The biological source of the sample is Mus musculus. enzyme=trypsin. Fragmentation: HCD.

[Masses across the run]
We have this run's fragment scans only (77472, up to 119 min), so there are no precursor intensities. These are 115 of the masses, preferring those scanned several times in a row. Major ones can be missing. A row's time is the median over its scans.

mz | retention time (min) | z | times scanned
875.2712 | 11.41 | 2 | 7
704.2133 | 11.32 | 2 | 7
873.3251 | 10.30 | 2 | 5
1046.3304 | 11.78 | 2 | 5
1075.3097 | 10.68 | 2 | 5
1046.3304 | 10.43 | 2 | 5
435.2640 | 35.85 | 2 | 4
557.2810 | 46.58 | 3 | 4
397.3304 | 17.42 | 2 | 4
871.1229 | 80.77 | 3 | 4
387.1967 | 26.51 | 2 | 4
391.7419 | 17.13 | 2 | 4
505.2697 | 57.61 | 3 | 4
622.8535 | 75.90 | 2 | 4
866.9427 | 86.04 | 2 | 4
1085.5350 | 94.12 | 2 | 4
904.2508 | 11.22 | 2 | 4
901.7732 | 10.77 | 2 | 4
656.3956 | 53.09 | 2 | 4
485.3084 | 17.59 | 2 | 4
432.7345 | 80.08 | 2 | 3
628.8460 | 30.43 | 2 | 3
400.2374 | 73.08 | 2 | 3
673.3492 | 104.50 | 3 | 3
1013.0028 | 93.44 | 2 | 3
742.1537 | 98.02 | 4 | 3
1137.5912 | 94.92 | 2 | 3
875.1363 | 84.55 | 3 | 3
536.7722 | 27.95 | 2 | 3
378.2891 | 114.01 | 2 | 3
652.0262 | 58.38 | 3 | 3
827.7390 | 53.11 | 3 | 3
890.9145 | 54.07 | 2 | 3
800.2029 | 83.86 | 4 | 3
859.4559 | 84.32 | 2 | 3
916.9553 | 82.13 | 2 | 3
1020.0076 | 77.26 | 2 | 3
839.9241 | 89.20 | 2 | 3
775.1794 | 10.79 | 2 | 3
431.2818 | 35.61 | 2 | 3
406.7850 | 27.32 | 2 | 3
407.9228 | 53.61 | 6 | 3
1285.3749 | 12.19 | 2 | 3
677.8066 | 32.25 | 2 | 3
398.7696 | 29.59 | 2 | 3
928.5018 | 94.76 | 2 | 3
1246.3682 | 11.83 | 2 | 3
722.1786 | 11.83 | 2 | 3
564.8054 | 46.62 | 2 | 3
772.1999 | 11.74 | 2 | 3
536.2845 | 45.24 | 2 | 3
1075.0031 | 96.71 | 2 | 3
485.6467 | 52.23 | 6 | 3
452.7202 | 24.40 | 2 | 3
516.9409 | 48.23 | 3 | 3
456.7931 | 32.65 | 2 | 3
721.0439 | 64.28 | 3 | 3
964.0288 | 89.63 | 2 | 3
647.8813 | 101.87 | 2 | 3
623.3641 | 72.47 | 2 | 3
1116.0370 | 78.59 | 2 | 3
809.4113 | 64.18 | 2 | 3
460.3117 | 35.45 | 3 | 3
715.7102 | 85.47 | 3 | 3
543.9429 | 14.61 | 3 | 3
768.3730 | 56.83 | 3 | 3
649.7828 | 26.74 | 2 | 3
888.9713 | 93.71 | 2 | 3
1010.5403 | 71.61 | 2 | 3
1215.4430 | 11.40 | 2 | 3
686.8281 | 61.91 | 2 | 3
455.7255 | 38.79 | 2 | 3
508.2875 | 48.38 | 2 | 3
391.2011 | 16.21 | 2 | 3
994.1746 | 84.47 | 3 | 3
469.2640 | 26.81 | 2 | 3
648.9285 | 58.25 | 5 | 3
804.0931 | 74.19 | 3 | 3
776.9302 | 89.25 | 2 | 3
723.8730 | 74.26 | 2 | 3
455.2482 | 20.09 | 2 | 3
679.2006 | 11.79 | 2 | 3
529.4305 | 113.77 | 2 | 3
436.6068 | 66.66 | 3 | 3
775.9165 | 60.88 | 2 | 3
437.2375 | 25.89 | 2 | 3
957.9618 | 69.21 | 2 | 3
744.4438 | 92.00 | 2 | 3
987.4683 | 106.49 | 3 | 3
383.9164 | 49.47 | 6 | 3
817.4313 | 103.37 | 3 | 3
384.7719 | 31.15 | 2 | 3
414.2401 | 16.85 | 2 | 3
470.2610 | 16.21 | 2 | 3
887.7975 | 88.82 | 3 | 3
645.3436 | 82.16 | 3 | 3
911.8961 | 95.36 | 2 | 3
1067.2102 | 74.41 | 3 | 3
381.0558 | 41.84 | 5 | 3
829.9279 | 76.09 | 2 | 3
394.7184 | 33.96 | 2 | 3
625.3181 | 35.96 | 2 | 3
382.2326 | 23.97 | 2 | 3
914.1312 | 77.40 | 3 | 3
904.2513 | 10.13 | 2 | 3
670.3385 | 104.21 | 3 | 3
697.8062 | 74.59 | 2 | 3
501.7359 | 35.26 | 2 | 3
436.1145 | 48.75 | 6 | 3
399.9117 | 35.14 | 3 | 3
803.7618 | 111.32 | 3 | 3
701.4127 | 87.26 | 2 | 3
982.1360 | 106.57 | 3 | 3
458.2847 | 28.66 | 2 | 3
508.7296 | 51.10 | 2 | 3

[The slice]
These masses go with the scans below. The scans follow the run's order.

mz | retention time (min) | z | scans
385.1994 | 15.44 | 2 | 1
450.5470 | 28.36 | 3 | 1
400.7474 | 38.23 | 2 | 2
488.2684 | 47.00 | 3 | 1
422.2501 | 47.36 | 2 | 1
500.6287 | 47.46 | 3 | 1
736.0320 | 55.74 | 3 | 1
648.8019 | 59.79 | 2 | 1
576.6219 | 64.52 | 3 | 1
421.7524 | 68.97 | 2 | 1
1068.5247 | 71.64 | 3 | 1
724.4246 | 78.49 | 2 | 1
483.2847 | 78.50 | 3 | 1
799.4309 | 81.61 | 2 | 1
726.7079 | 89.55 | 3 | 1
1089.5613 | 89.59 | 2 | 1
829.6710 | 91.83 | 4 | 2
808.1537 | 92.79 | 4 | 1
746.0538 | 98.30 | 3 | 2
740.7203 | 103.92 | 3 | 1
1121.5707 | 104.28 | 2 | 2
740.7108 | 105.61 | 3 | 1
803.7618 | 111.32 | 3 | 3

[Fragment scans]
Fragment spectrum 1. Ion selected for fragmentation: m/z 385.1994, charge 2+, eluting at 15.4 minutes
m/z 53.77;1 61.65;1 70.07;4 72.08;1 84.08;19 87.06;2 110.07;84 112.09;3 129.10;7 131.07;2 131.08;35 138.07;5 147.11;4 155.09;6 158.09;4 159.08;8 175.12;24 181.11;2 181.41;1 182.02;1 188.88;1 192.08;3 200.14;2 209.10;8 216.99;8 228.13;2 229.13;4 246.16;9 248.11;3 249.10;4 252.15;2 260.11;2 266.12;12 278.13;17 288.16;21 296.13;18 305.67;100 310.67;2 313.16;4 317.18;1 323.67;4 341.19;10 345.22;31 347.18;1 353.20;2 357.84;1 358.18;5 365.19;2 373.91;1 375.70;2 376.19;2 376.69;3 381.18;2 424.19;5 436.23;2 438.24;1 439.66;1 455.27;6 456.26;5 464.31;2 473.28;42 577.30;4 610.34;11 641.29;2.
Sequences that fit: unknown
A peptide near this m/z would explain some peaks: SAHQVAR, charge 2, m/z 384.71; its peaks: 159.08 = b2; 175.12 = y1; 246.16 = y2; 296.13 = b3; 345.22 = y3; 424.19 = b4; 473.28 = y4; 610.34 = y5

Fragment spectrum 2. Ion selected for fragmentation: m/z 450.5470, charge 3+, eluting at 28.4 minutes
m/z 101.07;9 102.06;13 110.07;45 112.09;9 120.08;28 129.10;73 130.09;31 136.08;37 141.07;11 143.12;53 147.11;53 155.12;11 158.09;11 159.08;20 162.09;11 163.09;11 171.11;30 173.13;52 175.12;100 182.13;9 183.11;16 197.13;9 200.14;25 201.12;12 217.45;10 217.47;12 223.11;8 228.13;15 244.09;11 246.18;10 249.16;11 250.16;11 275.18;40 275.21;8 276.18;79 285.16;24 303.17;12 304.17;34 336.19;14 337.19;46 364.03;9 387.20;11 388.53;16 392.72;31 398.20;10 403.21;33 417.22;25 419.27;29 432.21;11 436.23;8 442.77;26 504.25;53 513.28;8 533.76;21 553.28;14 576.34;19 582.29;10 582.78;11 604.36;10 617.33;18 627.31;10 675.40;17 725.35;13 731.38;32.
Sequences that fit: {"GEPPNSDLHPMR": 0.90}
Interpreted peaks: 102.06 = E immonium; 110.07 = H immonium; 112.09 = R-17 immonium; 158.09 = y1-17; 159.08 = a2; 175.12 = y1; 388.53 = y10(3+); 403.21 = y3; 533.76 = y9(2+); 582.29 = y10(2+); 582.78 = y10(2+) M+1

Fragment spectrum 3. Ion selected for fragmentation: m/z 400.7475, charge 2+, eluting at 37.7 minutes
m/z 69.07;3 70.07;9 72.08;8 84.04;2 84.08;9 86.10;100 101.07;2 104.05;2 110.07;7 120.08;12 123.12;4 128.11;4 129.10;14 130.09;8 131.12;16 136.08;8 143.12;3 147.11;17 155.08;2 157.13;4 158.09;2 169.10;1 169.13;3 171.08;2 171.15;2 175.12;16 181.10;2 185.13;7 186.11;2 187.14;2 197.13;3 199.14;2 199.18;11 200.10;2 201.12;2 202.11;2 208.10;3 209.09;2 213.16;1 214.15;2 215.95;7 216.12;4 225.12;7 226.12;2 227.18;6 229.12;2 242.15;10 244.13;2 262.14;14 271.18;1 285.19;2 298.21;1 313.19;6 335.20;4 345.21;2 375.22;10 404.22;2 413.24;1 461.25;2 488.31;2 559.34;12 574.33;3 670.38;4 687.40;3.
Sequences that fit: {"IQALLDK": 0.99}
Interpreted peaks: 84.04 = Q-17 immonium; 84.08 = K-17 immonium; 86.10 = L/I immonium; 101.07 = Q immonium; 129.10 = y1-18; 130.09 = y1-17; 147.11 = y1; 157.13 = int AL-28; 185.13 = int AL; 199.18 = int LL-28; 200.10 = int QA; 201.12 = int LD-28; 214.15 = a2; 225.12 = b2-17; 227.18 = int LL; 229.12 = int LD; 242.15 = b2; 244.13 = y2-18; 262.14 = y2; 298.21 = int ALL; 313.19 = b3; 335.20 = y6-18(2+); 375.22 = y3; 413.24 = int ALLD; 488.31 = y4; 559.34 = y5; 670.38 = y6-17; 687.40 = y6

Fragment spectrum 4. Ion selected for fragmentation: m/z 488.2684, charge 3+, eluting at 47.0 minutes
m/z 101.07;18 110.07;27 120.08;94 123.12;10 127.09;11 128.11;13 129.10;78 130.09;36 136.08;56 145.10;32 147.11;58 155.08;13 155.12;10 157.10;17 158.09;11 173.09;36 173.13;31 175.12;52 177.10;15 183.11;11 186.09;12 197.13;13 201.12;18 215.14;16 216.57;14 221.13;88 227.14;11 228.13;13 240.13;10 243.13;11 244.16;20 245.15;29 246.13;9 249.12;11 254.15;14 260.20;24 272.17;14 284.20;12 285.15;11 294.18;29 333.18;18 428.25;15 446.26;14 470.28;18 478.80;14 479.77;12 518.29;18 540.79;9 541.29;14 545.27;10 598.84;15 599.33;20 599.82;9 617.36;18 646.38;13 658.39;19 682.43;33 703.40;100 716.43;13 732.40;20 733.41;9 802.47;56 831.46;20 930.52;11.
Sequences that fit: {"TFQGVVDVVNKEK": 0.99}
Interpreted peaks: 101.07 = Q immonium; 120.08 = F immonium; 129.10 = y1-18; 130.09 = y1-17; 147.11 = y1; 221.13 = a2; 249.12 = b2; 285.15 = int QGV; 518.29 = y4; 598.84 = y11-18(2+); 599.33 = y11-17(2+); 617.36 = y5; 716.43 = y6; 831.46 = y7; 930.52 = y8

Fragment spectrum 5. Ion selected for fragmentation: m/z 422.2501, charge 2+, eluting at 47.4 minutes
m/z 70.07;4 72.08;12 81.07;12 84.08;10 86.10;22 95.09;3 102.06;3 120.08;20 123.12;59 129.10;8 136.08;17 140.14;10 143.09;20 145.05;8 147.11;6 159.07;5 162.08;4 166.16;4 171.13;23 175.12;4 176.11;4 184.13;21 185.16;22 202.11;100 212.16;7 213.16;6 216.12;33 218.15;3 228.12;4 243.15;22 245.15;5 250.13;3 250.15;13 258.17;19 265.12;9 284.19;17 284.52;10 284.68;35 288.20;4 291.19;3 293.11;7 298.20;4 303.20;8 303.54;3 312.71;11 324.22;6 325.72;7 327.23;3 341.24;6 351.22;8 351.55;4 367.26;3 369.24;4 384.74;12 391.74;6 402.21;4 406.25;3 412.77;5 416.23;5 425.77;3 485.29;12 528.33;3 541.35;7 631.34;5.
Sequences that fit: {"VLVDELR": 0.80}
Interpreted peaks: 72.08 = V immonium; 86.10 = L/I immonium; 102.06 = E immonium; 175.12 = y1; 185.16 = a2; 213.16 = b2; 288.20 = y2; 631.34 = y5

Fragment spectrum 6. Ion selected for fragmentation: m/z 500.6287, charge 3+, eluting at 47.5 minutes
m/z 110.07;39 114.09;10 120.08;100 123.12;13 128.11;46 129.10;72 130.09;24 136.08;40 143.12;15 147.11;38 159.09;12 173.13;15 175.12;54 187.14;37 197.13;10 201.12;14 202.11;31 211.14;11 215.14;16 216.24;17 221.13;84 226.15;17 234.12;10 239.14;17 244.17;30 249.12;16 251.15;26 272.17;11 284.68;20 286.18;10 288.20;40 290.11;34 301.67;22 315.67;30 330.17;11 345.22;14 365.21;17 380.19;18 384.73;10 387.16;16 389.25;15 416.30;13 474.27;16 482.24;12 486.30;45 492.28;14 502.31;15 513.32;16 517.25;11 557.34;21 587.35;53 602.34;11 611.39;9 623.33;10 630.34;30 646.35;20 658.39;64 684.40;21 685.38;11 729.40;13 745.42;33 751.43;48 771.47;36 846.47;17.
Sequences that fit: {"LHELHVLTAPTLR": 0.99}
Interpreted peaks: 110.07 = H immonium; 175.12 = y1; 251.15 = b2; 286.18 = int LTA; 288.20 = y2; 315.67 = b5(2+); 365.21 = b6(2+); 380.19 = b3; 389.25 = y3; 486.30 = y4; 517.25 = int HELH; 557.34 = y5; 602.34 = a5; 630.34 = b5; 658.39 = y6; 685.38 = y12-17(2+); 729.40 = b6; 771.47 = y7

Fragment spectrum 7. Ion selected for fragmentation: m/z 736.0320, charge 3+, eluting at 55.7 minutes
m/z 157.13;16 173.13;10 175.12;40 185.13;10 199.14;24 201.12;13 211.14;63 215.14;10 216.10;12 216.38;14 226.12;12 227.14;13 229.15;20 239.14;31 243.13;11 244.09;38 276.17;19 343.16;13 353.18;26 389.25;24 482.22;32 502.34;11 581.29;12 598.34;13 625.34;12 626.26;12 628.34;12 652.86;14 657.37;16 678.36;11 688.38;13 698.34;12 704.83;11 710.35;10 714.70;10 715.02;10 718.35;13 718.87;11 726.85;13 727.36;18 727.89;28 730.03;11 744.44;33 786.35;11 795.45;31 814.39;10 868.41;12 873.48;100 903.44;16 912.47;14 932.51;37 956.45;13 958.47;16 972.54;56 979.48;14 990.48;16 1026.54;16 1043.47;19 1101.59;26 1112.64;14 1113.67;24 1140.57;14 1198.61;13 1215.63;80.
Sequences that fit: {"(+26)-ISGASEKDIVHSGLAYTM(ox)ER": 0.35}
Interpreted peaks: 175.12 = y1; 199.14 = a2; 227.14 = b2; 730.03 = prec-18(3+); 786.35 = y6; 814.39 = b8; 956.45 = y8; 958.47 = y18-64(2+); 979.48 = y9-64; 990.48 = y18(2+); 1026.54 = b10; 1043.47 = y9

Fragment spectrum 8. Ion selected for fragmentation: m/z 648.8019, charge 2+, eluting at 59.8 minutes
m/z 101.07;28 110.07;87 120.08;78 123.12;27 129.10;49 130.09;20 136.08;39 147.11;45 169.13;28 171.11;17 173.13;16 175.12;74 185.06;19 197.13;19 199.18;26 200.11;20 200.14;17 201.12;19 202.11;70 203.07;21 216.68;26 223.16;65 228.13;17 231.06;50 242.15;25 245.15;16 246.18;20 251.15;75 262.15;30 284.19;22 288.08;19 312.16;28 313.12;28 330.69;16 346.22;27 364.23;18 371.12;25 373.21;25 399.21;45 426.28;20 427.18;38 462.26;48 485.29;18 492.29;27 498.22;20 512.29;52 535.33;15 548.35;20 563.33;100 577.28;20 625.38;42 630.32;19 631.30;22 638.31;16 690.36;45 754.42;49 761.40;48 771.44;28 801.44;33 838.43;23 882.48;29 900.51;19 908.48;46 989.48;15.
Sequences that fit: {"DDGTFALDSEVK": 0.99}
Interpreted peaks: 120.08 = F immonium; 129.10 = y1-18; 130.09 = y1-17; 147.11 = y1; 203.07 = a2; 231.06 = b2; 246.18 = y2; 288.08 = b3; 371.12 = b4-18; 462.26 = y4; 577.28 = y5; 690.36 = y6; 761.40 = y7; 908.48 = y8
Probable second peptide in the scan: HLLQAPVDDAQEILHSR, charge 3, m/z 648.01; its peaks: 175.12 = y1; 251.15 = b2; 262.15 = y2; 364.23 = b3; 399.21 = y3; 492.29 = b4; 512.29 = y4; 563.33 = b5; 625.38 = y5; 754.42 = y6; 882.48 = y7

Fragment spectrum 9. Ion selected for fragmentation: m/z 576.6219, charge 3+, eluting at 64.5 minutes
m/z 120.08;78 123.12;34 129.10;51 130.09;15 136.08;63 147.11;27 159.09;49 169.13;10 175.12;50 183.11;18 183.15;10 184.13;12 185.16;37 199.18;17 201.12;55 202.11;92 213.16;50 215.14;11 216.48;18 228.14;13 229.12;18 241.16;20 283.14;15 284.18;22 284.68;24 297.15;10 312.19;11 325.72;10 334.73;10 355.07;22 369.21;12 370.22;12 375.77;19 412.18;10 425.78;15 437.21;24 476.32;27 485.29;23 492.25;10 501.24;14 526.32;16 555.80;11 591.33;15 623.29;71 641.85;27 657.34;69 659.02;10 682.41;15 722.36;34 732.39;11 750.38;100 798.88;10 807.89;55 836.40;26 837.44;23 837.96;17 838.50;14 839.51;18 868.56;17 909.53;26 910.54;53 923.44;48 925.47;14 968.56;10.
Sequences that fit: {"LDGC(cam)TAFALVYEGRR": 0.90}
Interpreted peaks: 120.08 = F immonium; 136.08 = Y immonium; 175.12 = y1; 201.12 = a2; 229.12 = b2; 555.80 = y9(2+); 591.33 = y10(2+); 641.85 = y11(2+); 750.38 = y13(2+); 798.88 = y14-18(2+); 807.89 = y14(2+)

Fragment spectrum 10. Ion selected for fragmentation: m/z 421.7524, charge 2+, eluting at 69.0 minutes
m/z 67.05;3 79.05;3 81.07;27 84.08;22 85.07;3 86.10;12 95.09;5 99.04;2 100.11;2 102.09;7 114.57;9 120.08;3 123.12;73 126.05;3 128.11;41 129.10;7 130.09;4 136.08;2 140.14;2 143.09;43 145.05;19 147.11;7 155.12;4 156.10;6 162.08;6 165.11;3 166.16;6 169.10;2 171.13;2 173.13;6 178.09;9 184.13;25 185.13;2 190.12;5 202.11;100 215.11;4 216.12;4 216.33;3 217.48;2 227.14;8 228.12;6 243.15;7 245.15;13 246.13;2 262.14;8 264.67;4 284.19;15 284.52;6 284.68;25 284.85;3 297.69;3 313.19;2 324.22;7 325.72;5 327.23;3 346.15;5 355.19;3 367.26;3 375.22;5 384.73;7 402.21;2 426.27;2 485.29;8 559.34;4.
Sequences that fit: {"(ac)-IQALLDK": 0.40}
Interpreted peaks: 84.08 = K-17 immonium; 86.10 = L/I immonium; 128.11 = a1; 129.10 = y1-18; 130.09 = y1-17; 147.11 = y1; 156.10 = b1; 262.14 = y2; 355.19 = b3; 375.22 = y3; 559.34 = y5

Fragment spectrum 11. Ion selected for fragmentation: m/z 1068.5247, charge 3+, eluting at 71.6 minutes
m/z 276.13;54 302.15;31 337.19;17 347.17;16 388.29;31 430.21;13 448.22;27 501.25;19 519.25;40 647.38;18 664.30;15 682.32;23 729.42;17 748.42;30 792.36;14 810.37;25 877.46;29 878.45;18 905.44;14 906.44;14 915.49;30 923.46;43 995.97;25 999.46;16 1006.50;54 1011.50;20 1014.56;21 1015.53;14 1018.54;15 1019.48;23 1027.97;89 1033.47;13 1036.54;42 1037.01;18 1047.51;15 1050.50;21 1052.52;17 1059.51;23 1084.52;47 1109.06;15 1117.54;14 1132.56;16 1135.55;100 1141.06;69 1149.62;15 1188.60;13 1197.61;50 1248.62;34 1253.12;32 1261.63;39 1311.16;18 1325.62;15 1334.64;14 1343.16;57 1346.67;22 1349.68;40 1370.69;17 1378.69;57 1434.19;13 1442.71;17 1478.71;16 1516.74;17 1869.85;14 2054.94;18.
Sequences that fit: {"ATFQAYQILIGKDM(ox)EETIEEETSGDLKK": 0.99}
Interpreted peaks: 276.13 = int FQ; 302.15 = b3-18; 347.17 = int FQA; 388.29 = y3; 430.21 = b4-18; 448.22 = b4; 501.25 = b5-18; 519.25 = b5; 647.38 = y6; 664.30 = b6-18; 682.32 = b6; 748.42 = y7; 792.36 = b7-18; 810.37 = b7; 877.46 = y8; 905.44 = b8-18; 906.44 = b8-17; 923.46 = b8; 995.97 = y18-64(2+); 999.46 = y17(2+); 1006.50 = y9; 1018.54 = b9-18; 1019.48 = y18-17(2+); 1027.97 = y18(2+); 1036.54 = b9; 1052.52 = y19-64(2+); 1084.52 = y19(2+); 1109.06 = y20-64(2+); 1117.54 = y10-18; 1132.56 = y20-17(2+); 1135.55 = y10; 1141.06 = y20(2+); 1149.62 = b10; 1188.60 = y21-18(2+); 1197.61 = y21(2+); 1248.62 = y11; 1253.12 = y22-17(2+); 1261.63 = y22(2+); 1311.16 = y23-64(2+); 1334.64 = y23-17(2+); 1343.16 = y23(2+); 1346.67 = y24-64(2+); 1349.68 = y12; 1378.69 = y24(2+); 1434.19 = y25-17(2+); 1442.71 = y25(2+); 1478.71 = y13; 1869.85 = y16; 2054.94 = y18

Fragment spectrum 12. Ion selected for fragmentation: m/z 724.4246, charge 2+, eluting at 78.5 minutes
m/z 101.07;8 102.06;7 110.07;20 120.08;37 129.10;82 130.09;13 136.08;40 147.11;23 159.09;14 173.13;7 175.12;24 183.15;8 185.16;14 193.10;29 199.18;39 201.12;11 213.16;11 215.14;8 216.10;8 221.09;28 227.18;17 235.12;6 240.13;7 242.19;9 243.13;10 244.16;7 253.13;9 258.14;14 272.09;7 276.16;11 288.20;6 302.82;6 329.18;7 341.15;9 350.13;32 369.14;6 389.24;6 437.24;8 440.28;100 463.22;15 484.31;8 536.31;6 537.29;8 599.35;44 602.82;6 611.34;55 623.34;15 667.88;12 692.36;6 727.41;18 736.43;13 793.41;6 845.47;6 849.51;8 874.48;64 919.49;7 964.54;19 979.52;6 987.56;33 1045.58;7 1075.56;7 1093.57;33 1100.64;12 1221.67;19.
Sequences that fit: {"ILKEDILSFLEK": 0.99}
Interpreted peaks: 102.06 = E immonium; 120.08 = F immonium; 129.10 = y1-18; 130.09 = y1-17; 147.11 = y1; 199.18 = a2; 227.18 = b2; 258.14 = y2-18; 276.16 = y2; 389.24 = y3; 484.31 = b4; 536.31 = y4; 599.35 = b5; 602.82 = y10-17(2+); 611.34 = y10(2+); 623.34 = y5; 667.88 = y11(2+); 736.43 = y6; 849.51 = y7; 964.54 = y8; 1075.56 = y9-18; 1093.57 = y9; 1221.67 = y10

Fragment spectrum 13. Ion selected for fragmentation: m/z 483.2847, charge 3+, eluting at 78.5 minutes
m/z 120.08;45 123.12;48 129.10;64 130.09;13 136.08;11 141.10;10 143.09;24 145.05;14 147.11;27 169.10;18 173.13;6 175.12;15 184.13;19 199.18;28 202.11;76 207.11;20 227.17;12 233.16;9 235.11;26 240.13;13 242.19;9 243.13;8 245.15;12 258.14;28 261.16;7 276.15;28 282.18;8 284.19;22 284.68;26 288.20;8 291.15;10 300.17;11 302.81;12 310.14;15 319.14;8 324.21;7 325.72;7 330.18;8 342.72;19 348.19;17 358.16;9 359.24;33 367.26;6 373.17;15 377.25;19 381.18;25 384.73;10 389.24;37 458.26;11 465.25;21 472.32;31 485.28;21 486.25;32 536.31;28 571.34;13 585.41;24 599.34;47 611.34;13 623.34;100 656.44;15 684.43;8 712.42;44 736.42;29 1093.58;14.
The same neutral mass as scan 12, in a different charge state and at about the same time. The peaks in common include scan 12's y1, y2, y3, y4, y5, y6, y9 and y10(2+).
Sequences that fit: {"ILKEDILSFLEK": 0.99}
Interpreted peaks: 120.08 = F immonium; 129.10 = y1-18; 130.09 = y1-17; 147.11 = y1; 199.18 = a2; 227.17 = b2; 258.14 = y2-18; 276.15 = y2; 300.17 = b5(2+); 330.18 = int LSF-18; 348.19 = int LSF; 358.16 = int EDI; 373.17 = int KED; 389.24 = y3; 486.25 = int LKED; 536.31 = y4; 571.34 = a5; 599.34 = b5; 611.34 = y10(2+); 623.34 = y5; 684.43 = a6; 712.42 = b6; 736.42 = y6; 1093.58 = y9

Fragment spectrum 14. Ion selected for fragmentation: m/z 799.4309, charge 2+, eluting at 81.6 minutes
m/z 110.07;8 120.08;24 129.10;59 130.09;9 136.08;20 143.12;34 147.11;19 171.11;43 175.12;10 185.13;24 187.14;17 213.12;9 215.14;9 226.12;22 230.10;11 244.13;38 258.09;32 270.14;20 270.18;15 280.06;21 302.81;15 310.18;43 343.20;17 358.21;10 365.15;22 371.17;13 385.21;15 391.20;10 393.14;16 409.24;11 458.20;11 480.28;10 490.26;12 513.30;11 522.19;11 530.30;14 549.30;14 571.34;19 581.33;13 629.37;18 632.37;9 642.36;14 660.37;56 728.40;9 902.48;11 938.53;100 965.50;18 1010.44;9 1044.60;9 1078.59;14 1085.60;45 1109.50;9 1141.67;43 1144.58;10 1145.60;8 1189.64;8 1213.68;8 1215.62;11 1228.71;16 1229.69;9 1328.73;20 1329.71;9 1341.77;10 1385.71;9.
Sequences that fit: {"(+26)-SVGLANQELAEVVSR": 0.80}
Interpreted peaks: 175.12 = y1; 185.13 = a2; 213.12 = b2; 270.14 = b3; 642.36 = y6-18; 660.37 = y6; 902.48 = y8; 1144.58 = y10; 1215.62 = y11; 1328.73 = y12; 1385.71 = y13

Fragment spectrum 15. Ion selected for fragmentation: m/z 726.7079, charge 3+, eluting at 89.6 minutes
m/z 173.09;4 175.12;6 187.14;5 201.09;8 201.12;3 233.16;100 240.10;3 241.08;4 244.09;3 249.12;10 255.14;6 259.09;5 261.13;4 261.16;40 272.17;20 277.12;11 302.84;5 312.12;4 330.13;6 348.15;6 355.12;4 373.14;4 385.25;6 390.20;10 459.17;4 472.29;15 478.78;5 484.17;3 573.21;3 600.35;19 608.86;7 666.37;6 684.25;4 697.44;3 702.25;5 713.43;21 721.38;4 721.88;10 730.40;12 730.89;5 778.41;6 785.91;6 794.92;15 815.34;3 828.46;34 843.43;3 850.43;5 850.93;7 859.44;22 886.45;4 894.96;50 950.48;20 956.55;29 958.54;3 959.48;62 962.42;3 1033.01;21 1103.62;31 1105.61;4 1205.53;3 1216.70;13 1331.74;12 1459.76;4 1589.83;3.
Sequences that fit: {"LFEAEEQDLFKDIQSLPR": 0.99}
Interpreted peaks: 173.09 = int EA-28; 175.12 = y1; 201.09 = int EA; 201.12 = int SL; 233.16 = a2; 241.08 = int EE-18; 244.09 = int QD; 249.12 = int FE-28; 255.14 = y2-17; 259.09 = int EE; 261.16 = b2; 272.17 = y2; 277.12 = int FE; 312.12 = int EAE-18; 330.13 = int EAE; 348.15 = int FEA; 355.12 = int EQD-18; 373.14 = int EQD; 385.25 = y3; 390.20 = b3; 459.17 = int EAEE; 472.29 = y4; 478.78 = y8(2+); 600.35 = y5; 608.86 = y10(2+); 666.37 = y11(2+); 713.43 = y6; 721.88 = y12-17(2+); 730.40 = y12(2+); 785.91 = y13-18(2+); 794.92 = y13(2+); 828.46 = y7; 850.43 = y14-18(2+); 850.93 = y14-17(2+); 859.44 = y14(2+); 886.45 = y15-17(2+); 894.96 = y15(2+); 950.48 = y16-18(2+); 956.55 = y8; 959.48 = y16(2+); 962.42 = b8; 1033.01 = y17(2+); 1103.62 = y9; 1205.53 = b10-17; 1216.70 = y10; 1331.74 = y11

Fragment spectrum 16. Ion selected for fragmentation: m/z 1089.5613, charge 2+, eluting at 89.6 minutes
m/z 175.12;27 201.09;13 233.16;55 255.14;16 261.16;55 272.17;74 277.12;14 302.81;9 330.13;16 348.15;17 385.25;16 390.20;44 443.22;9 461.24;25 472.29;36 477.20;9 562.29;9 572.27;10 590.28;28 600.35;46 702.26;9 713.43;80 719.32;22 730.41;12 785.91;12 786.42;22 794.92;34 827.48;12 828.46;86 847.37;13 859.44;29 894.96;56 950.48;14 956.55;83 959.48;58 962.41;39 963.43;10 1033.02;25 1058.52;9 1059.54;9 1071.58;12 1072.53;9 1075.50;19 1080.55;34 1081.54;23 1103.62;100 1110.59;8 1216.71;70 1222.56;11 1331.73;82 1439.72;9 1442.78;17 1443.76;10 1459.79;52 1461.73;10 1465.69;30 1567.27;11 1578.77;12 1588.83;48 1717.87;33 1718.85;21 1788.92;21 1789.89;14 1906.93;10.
Same neutral mass as scan 15, at another charge and at about the same time. Recurring here: that scan's y9, y10, y11, y13(2+), y14(2+), y15(2+), y16(2+) and y17(2+).
Sequences that fit: {"LFEAEEQDLFKDIQSLPR": 0.99}
Interpreted peaks: 175.12 = y1; 201.09 = int EA; 233.16 = a2; 255.14 = y2-17; 261.16 = b2; 272.17 = y2; 277.12 = int FE; 330.13 = int EAE; 348.15 = int FEA; 385.25 = y3; 390.20 = b3; 461.24 = b4; 472.29 = y4; 477.20 = int FEAE; 562.29 = a5; 572.27 = b5-18; 590.28 = b5; 600.35 = y5; 713.43 = y6; 719.32 = b6; 785.91 = y13-18(2+); 786.42 = y13-18(2+) M+1; 794.92 = y13(2+); 828.46 = y7; 859.44 = y14(2+); 894.96 = y15(2+); 950.48 = y16-18(2+); 956.55 = y8; 959.48 = y16(2+); 962.41 = b8; 1033.02 = y17(2+); 1075.50 = b9; 1080.55 = prec-18(2+); 1103.62 = y9; 1216.71 = y10; 1222.56 = b10; 1331.73 = y11; 1442.78 = y12-17; 1459.79 = y12; 1465.69 = b12; 1578.77 = b13; 1588.83 = y13; 1717.87 = y14; 1788.92 = y15; 1906.93 = b16

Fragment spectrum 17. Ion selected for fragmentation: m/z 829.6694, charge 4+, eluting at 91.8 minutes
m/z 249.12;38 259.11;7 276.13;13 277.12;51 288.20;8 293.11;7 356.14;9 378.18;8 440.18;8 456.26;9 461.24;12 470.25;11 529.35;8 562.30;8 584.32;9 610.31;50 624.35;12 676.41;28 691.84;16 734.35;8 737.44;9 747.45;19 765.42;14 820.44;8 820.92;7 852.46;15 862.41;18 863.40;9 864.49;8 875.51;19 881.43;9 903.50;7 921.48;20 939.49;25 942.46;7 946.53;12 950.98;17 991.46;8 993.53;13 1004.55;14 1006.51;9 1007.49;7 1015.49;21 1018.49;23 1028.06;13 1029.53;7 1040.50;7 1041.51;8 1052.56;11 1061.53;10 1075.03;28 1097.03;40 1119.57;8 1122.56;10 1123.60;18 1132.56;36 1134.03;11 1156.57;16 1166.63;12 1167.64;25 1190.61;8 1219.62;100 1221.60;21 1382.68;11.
Sequences that fit: {"ALRDPALDSLAYEYERDGLYEQAFQLLR": 0.99}
Interpreted peaks: 276.13 = int FQ; 288.20 = y2; 293.11 = int YE; 456.26 = b4; 461.24 = b9-18(2+); 470.25 = b9(2+); 529.35 = y4; 562.30 = b11(2+); 624.35 = b6; 676.41 = y5; 737.44 = b7; 747.45 = y6; 852.46 = b8; 875.51 = y7; 921.48 = b9-18; 939.49 = b9; 942.46 = y15-17(2+); 950.98 = y15(2+); 1004.55 = y8; 1006.51 = y16-18(2+); 1015.49 = y16(2+); 1018.49 = b18(2+); 1052.56 = b10; 1075.03 = b19(2+); 1097.03 = y17(2+); 1123.60 = b11; 1132.56 = y18(2+); 1156.57 = b20(2+); 1167.64 = y9

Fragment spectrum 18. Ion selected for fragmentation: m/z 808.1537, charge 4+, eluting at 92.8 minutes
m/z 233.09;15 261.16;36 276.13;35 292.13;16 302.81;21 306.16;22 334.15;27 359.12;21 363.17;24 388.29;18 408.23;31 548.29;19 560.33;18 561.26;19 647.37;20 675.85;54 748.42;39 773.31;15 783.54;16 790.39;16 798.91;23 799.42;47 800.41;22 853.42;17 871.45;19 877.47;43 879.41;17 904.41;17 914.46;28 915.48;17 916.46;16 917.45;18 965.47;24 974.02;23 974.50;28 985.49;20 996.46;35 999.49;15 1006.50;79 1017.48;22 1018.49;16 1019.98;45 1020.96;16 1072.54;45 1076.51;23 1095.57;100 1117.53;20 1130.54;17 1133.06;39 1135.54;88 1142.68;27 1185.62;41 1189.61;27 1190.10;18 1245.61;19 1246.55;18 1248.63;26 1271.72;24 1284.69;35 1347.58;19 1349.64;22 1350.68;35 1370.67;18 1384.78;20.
Sequences that fit: no reliable match

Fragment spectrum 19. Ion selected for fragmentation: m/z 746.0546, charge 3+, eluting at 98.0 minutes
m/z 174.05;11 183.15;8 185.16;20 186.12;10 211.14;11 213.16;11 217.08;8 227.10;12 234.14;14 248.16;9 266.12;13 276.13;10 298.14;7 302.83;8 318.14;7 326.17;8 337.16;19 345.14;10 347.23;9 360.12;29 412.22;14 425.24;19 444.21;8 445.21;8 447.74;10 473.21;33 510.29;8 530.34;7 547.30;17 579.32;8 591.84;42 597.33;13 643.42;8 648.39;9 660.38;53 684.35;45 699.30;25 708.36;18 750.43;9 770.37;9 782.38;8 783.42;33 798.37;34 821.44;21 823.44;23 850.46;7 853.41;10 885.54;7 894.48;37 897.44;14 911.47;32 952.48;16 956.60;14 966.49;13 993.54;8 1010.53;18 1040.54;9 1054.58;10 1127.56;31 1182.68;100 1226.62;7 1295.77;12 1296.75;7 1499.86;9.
Sequences that fit: {"LVPDM(ox)IPEVVSEQVSSYLSK": 0.99}
Interpreted peaks: 185.16 = a2; 213.16 = b2; 234.14 = y2; 326.17 = int PEV; 345.14 = int SEQ; 347.23 = y3; 360.12 = int PDM(ox); 425.24 = b4; 444.21 = int VSEQ; 473.21 = int PDM(ox)I; 510.29 = y4; 579.32 = y5-18; 597.33 = y5; 684.35 = y6; 699.30 = int PDM(ox)IPE; 708.36 = y19(3+); 783.42 = y7; 1010.53 = b9; 1040.54 = y9; 1127.56 = y10; 1226.62 = y11

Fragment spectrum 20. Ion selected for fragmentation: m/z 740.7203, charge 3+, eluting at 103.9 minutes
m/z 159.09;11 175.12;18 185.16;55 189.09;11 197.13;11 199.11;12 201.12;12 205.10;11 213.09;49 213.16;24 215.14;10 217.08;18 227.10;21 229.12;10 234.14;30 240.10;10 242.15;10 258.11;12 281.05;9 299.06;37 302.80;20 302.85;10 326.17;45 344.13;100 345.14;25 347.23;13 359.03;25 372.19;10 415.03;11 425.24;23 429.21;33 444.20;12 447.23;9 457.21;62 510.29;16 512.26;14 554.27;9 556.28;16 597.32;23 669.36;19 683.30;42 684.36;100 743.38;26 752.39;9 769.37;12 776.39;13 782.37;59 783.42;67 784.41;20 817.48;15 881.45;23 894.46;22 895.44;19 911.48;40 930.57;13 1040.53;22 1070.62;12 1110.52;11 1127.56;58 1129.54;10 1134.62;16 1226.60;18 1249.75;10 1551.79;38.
Relative to scan 19, the neutral mass is about 16.00 Da lighter. The peaks in common include that scan's y3, y4, y5, y6, y7, y9, y10 and y11.
Sequences that fit: {"LVPDMIPEVVSEQVSSYLSK": 0.99}
Interpreted peaks: 185.16 = a2; 189.09 = int SE-28; 197.13 = int VP; 199.11 = int PE-28; 201.12 = int LS; 213.09 = int PD; 213.16 = b2; 217.08 = int SE; 227.10 = int PE; 229.12 = int EV; 234.14 = y2; 240.10 = int EQ-18; 258.11 = int EQ; 326.17 = int PEV; 344.13 = int PDM; 347.23 = y3; 425.24 = b4; 444.20 = int VSEQ; 447.23 = y8-18(2+); 457.21 = int PDMI; 510.29 = y4; 556.28 = b5; 597.32 = y5; 669.36 = b6; 683.30 = int PDMIPE; 684.36 = y6; 776.39 = y14(2+); 783.42 = y7; 894.46 = y8-17; 895.44 = b8; 911.48 = y8; 1040.53 = y9; 1110.52 = y10-17; 1127.56 = y10; 1226.60 = y11; 1551.79 = y14

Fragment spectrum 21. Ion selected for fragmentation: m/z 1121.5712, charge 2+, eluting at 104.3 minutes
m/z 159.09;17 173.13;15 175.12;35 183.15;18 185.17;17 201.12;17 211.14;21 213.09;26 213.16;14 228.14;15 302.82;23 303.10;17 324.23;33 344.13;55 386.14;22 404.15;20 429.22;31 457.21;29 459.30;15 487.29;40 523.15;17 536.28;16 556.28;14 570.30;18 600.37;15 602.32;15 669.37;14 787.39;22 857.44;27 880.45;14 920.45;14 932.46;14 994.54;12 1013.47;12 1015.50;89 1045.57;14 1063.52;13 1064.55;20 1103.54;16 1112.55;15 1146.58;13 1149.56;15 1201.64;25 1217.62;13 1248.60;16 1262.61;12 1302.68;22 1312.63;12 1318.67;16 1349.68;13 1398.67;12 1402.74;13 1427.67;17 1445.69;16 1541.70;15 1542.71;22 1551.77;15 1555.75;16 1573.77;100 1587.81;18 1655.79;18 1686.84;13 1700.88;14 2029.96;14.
Sequences that fit: {"LVPDMIPEVVSEQVSSYLSK + a sodium ion in place of a proton (+21.982 Da) (site open)": 0.30}
Interpreted peaks: 185.17 = a2; 213.16 = b2; 344.13 = int PDM; 457.21 = int PDMI; 556.28 = b5; 669.37 = b6; 787.39 = y14(2+); 994.54 = b9; 1015.50 = y18(2+); 1112.55 = prec-18(2+); 1248.60 = y11; 1555.75 = y14-18; 1573.77 = y14; 1686.84 = y15; 2029.96 = y18

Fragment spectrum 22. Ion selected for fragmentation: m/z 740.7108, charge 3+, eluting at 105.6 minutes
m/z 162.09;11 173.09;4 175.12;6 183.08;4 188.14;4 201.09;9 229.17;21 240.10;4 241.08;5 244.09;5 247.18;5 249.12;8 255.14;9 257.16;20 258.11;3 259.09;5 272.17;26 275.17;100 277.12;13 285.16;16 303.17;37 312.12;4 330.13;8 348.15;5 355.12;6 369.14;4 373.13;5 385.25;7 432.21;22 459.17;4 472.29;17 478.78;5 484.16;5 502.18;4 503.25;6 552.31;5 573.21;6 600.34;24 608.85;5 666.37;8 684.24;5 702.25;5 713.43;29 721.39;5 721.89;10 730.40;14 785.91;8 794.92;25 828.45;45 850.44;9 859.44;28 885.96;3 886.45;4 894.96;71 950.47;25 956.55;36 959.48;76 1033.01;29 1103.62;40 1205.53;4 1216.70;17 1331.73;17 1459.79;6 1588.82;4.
Against scan 16, the neutral mass is about 42.00 Da heavier. The peaks in common include that scan's y11, y12, y13, y13(2+), y14(2+), y15(2+), y16(2+) and y17(2+). Moved by the same mass: scan 16's b2 to 303.17, b3 to 432.21, b4 to 503.25.
Sequences that fit: {"(ac)-LFEAEEQDLFKDIQSLPR": 0.80}
Interpreted peaks: 173.09 = int EA-28; 175.12 = y1; 183.08 = int EA-18; 201.09 = int EA; 240.10 = int EQ-18; 241.08 = int EE-18; 244.09 = int QD; 249.12 = int FE-28; 255.14 = y2-17; 258.11 = int EQ; 259.09 = int EE; 272.17 = y2; 275.17 = a2; 277.12 = int FE; 285.16 = b2-18; 303.17 = b2; 312.12 = int EAE-18; 330.13 = int EAE; 348.15 = int FEA; 355.12 = int EQD-18; 373.13 = int EQD; 385.25 = y3; 432.21 = b3; 472.29 = y4; 478.78 = y8(2+); 502.18 = int EEQD; 503.25 = b4; 552.31 = y9(2+); 600.34 = y5; 608.85 = y10(2+); 666.37 = y11(2+); 713.43 = y6; 721.39 = y12-18(2+); 721.89 = y12-17(2+); 730.40 = y12(2+); 785.91 = y13-18(2+); 794.92 = y13(2+); 828.45 = y7; 850.44 = y14-18(2+); 859.44 = y14(2+); 885.96 = y15-18(2+); 886.45 = y15-17(2+); 894.96 = y15(2+); 950.47 = y16-18(2+); 956.55 = y8; 959.48 = y16(2+); 1033.01 = y17(2+); 1103.62 = y9; 1216.70 = y10; 1331.73 = y11; 1459.79 = y12; 1588.82 = y13

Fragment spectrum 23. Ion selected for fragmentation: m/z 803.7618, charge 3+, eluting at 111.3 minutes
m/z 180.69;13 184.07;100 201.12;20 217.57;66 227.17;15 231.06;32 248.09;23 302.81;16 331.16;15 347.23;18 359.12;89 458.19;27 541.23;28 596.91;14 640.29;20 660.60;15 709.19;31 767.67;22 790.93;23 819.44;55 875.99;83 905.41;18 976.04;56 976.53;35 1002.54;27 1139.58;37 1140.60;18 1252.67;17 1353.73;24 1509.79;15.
Sequences that fit: not identified

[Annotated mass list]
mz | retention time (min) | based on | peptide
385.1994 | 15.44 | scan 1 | unlabelled
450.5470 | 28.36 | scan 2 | GEPPNSDLHPMR
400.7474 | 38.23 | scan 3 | IQALLDK
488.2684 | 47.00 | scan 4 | TFQGVVDVVNKEK
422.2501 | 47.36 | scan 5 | VLVDELR (uncertain)
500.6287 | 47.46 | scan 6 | LHELHVLTAPTLR
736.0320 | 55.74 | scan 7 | (+26)-ISGASEKDIVHSGLAYTM(ox)ER (only a guess)
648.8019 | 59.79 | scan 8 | DDGTFALDSEVK
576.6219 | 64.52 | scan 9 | LDGC(cam)TAFALVYEGRR
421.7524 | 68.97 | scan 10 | (ac)-IQALLDK (only a guess)
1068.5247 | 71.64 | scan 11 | ATFQAYQILIGKDM(ox)EETIEEETSGDLKK
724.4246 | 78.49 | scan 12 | ILKEDILSFLEK
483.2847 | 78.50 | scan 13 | ILKEDILSFLEK
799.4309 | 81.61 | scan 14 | (+26)-SVGLANQELAEVVSR (uncertain)
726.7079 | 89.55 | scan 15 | LFEAEEQDLFKDIQSLPR
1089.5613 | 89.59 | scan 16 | LFEAEEQDLFKDIQSLPR
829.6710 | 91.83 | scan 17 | ALRDPALDSLAYEYERDGLYEQAFQLLR
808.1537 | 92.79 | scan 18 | unlabelled
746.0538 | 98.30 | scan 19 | LVPDM(ox)IPEVVSEQVSSYLSK
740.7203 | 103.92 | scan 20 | LVPDMIPEVVSEQVSSYLSK
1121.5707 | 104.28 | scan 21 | LVPDMIPEVVSEQVSSYLSK with a sodium ion in place of a proton (+21.982 Da); the site is not settled (only a guess)
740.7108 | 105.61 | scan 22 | (ac)-LFEAEEQDLFKDIQSLPR (uncertain)
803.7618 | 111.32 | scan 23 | unlabelled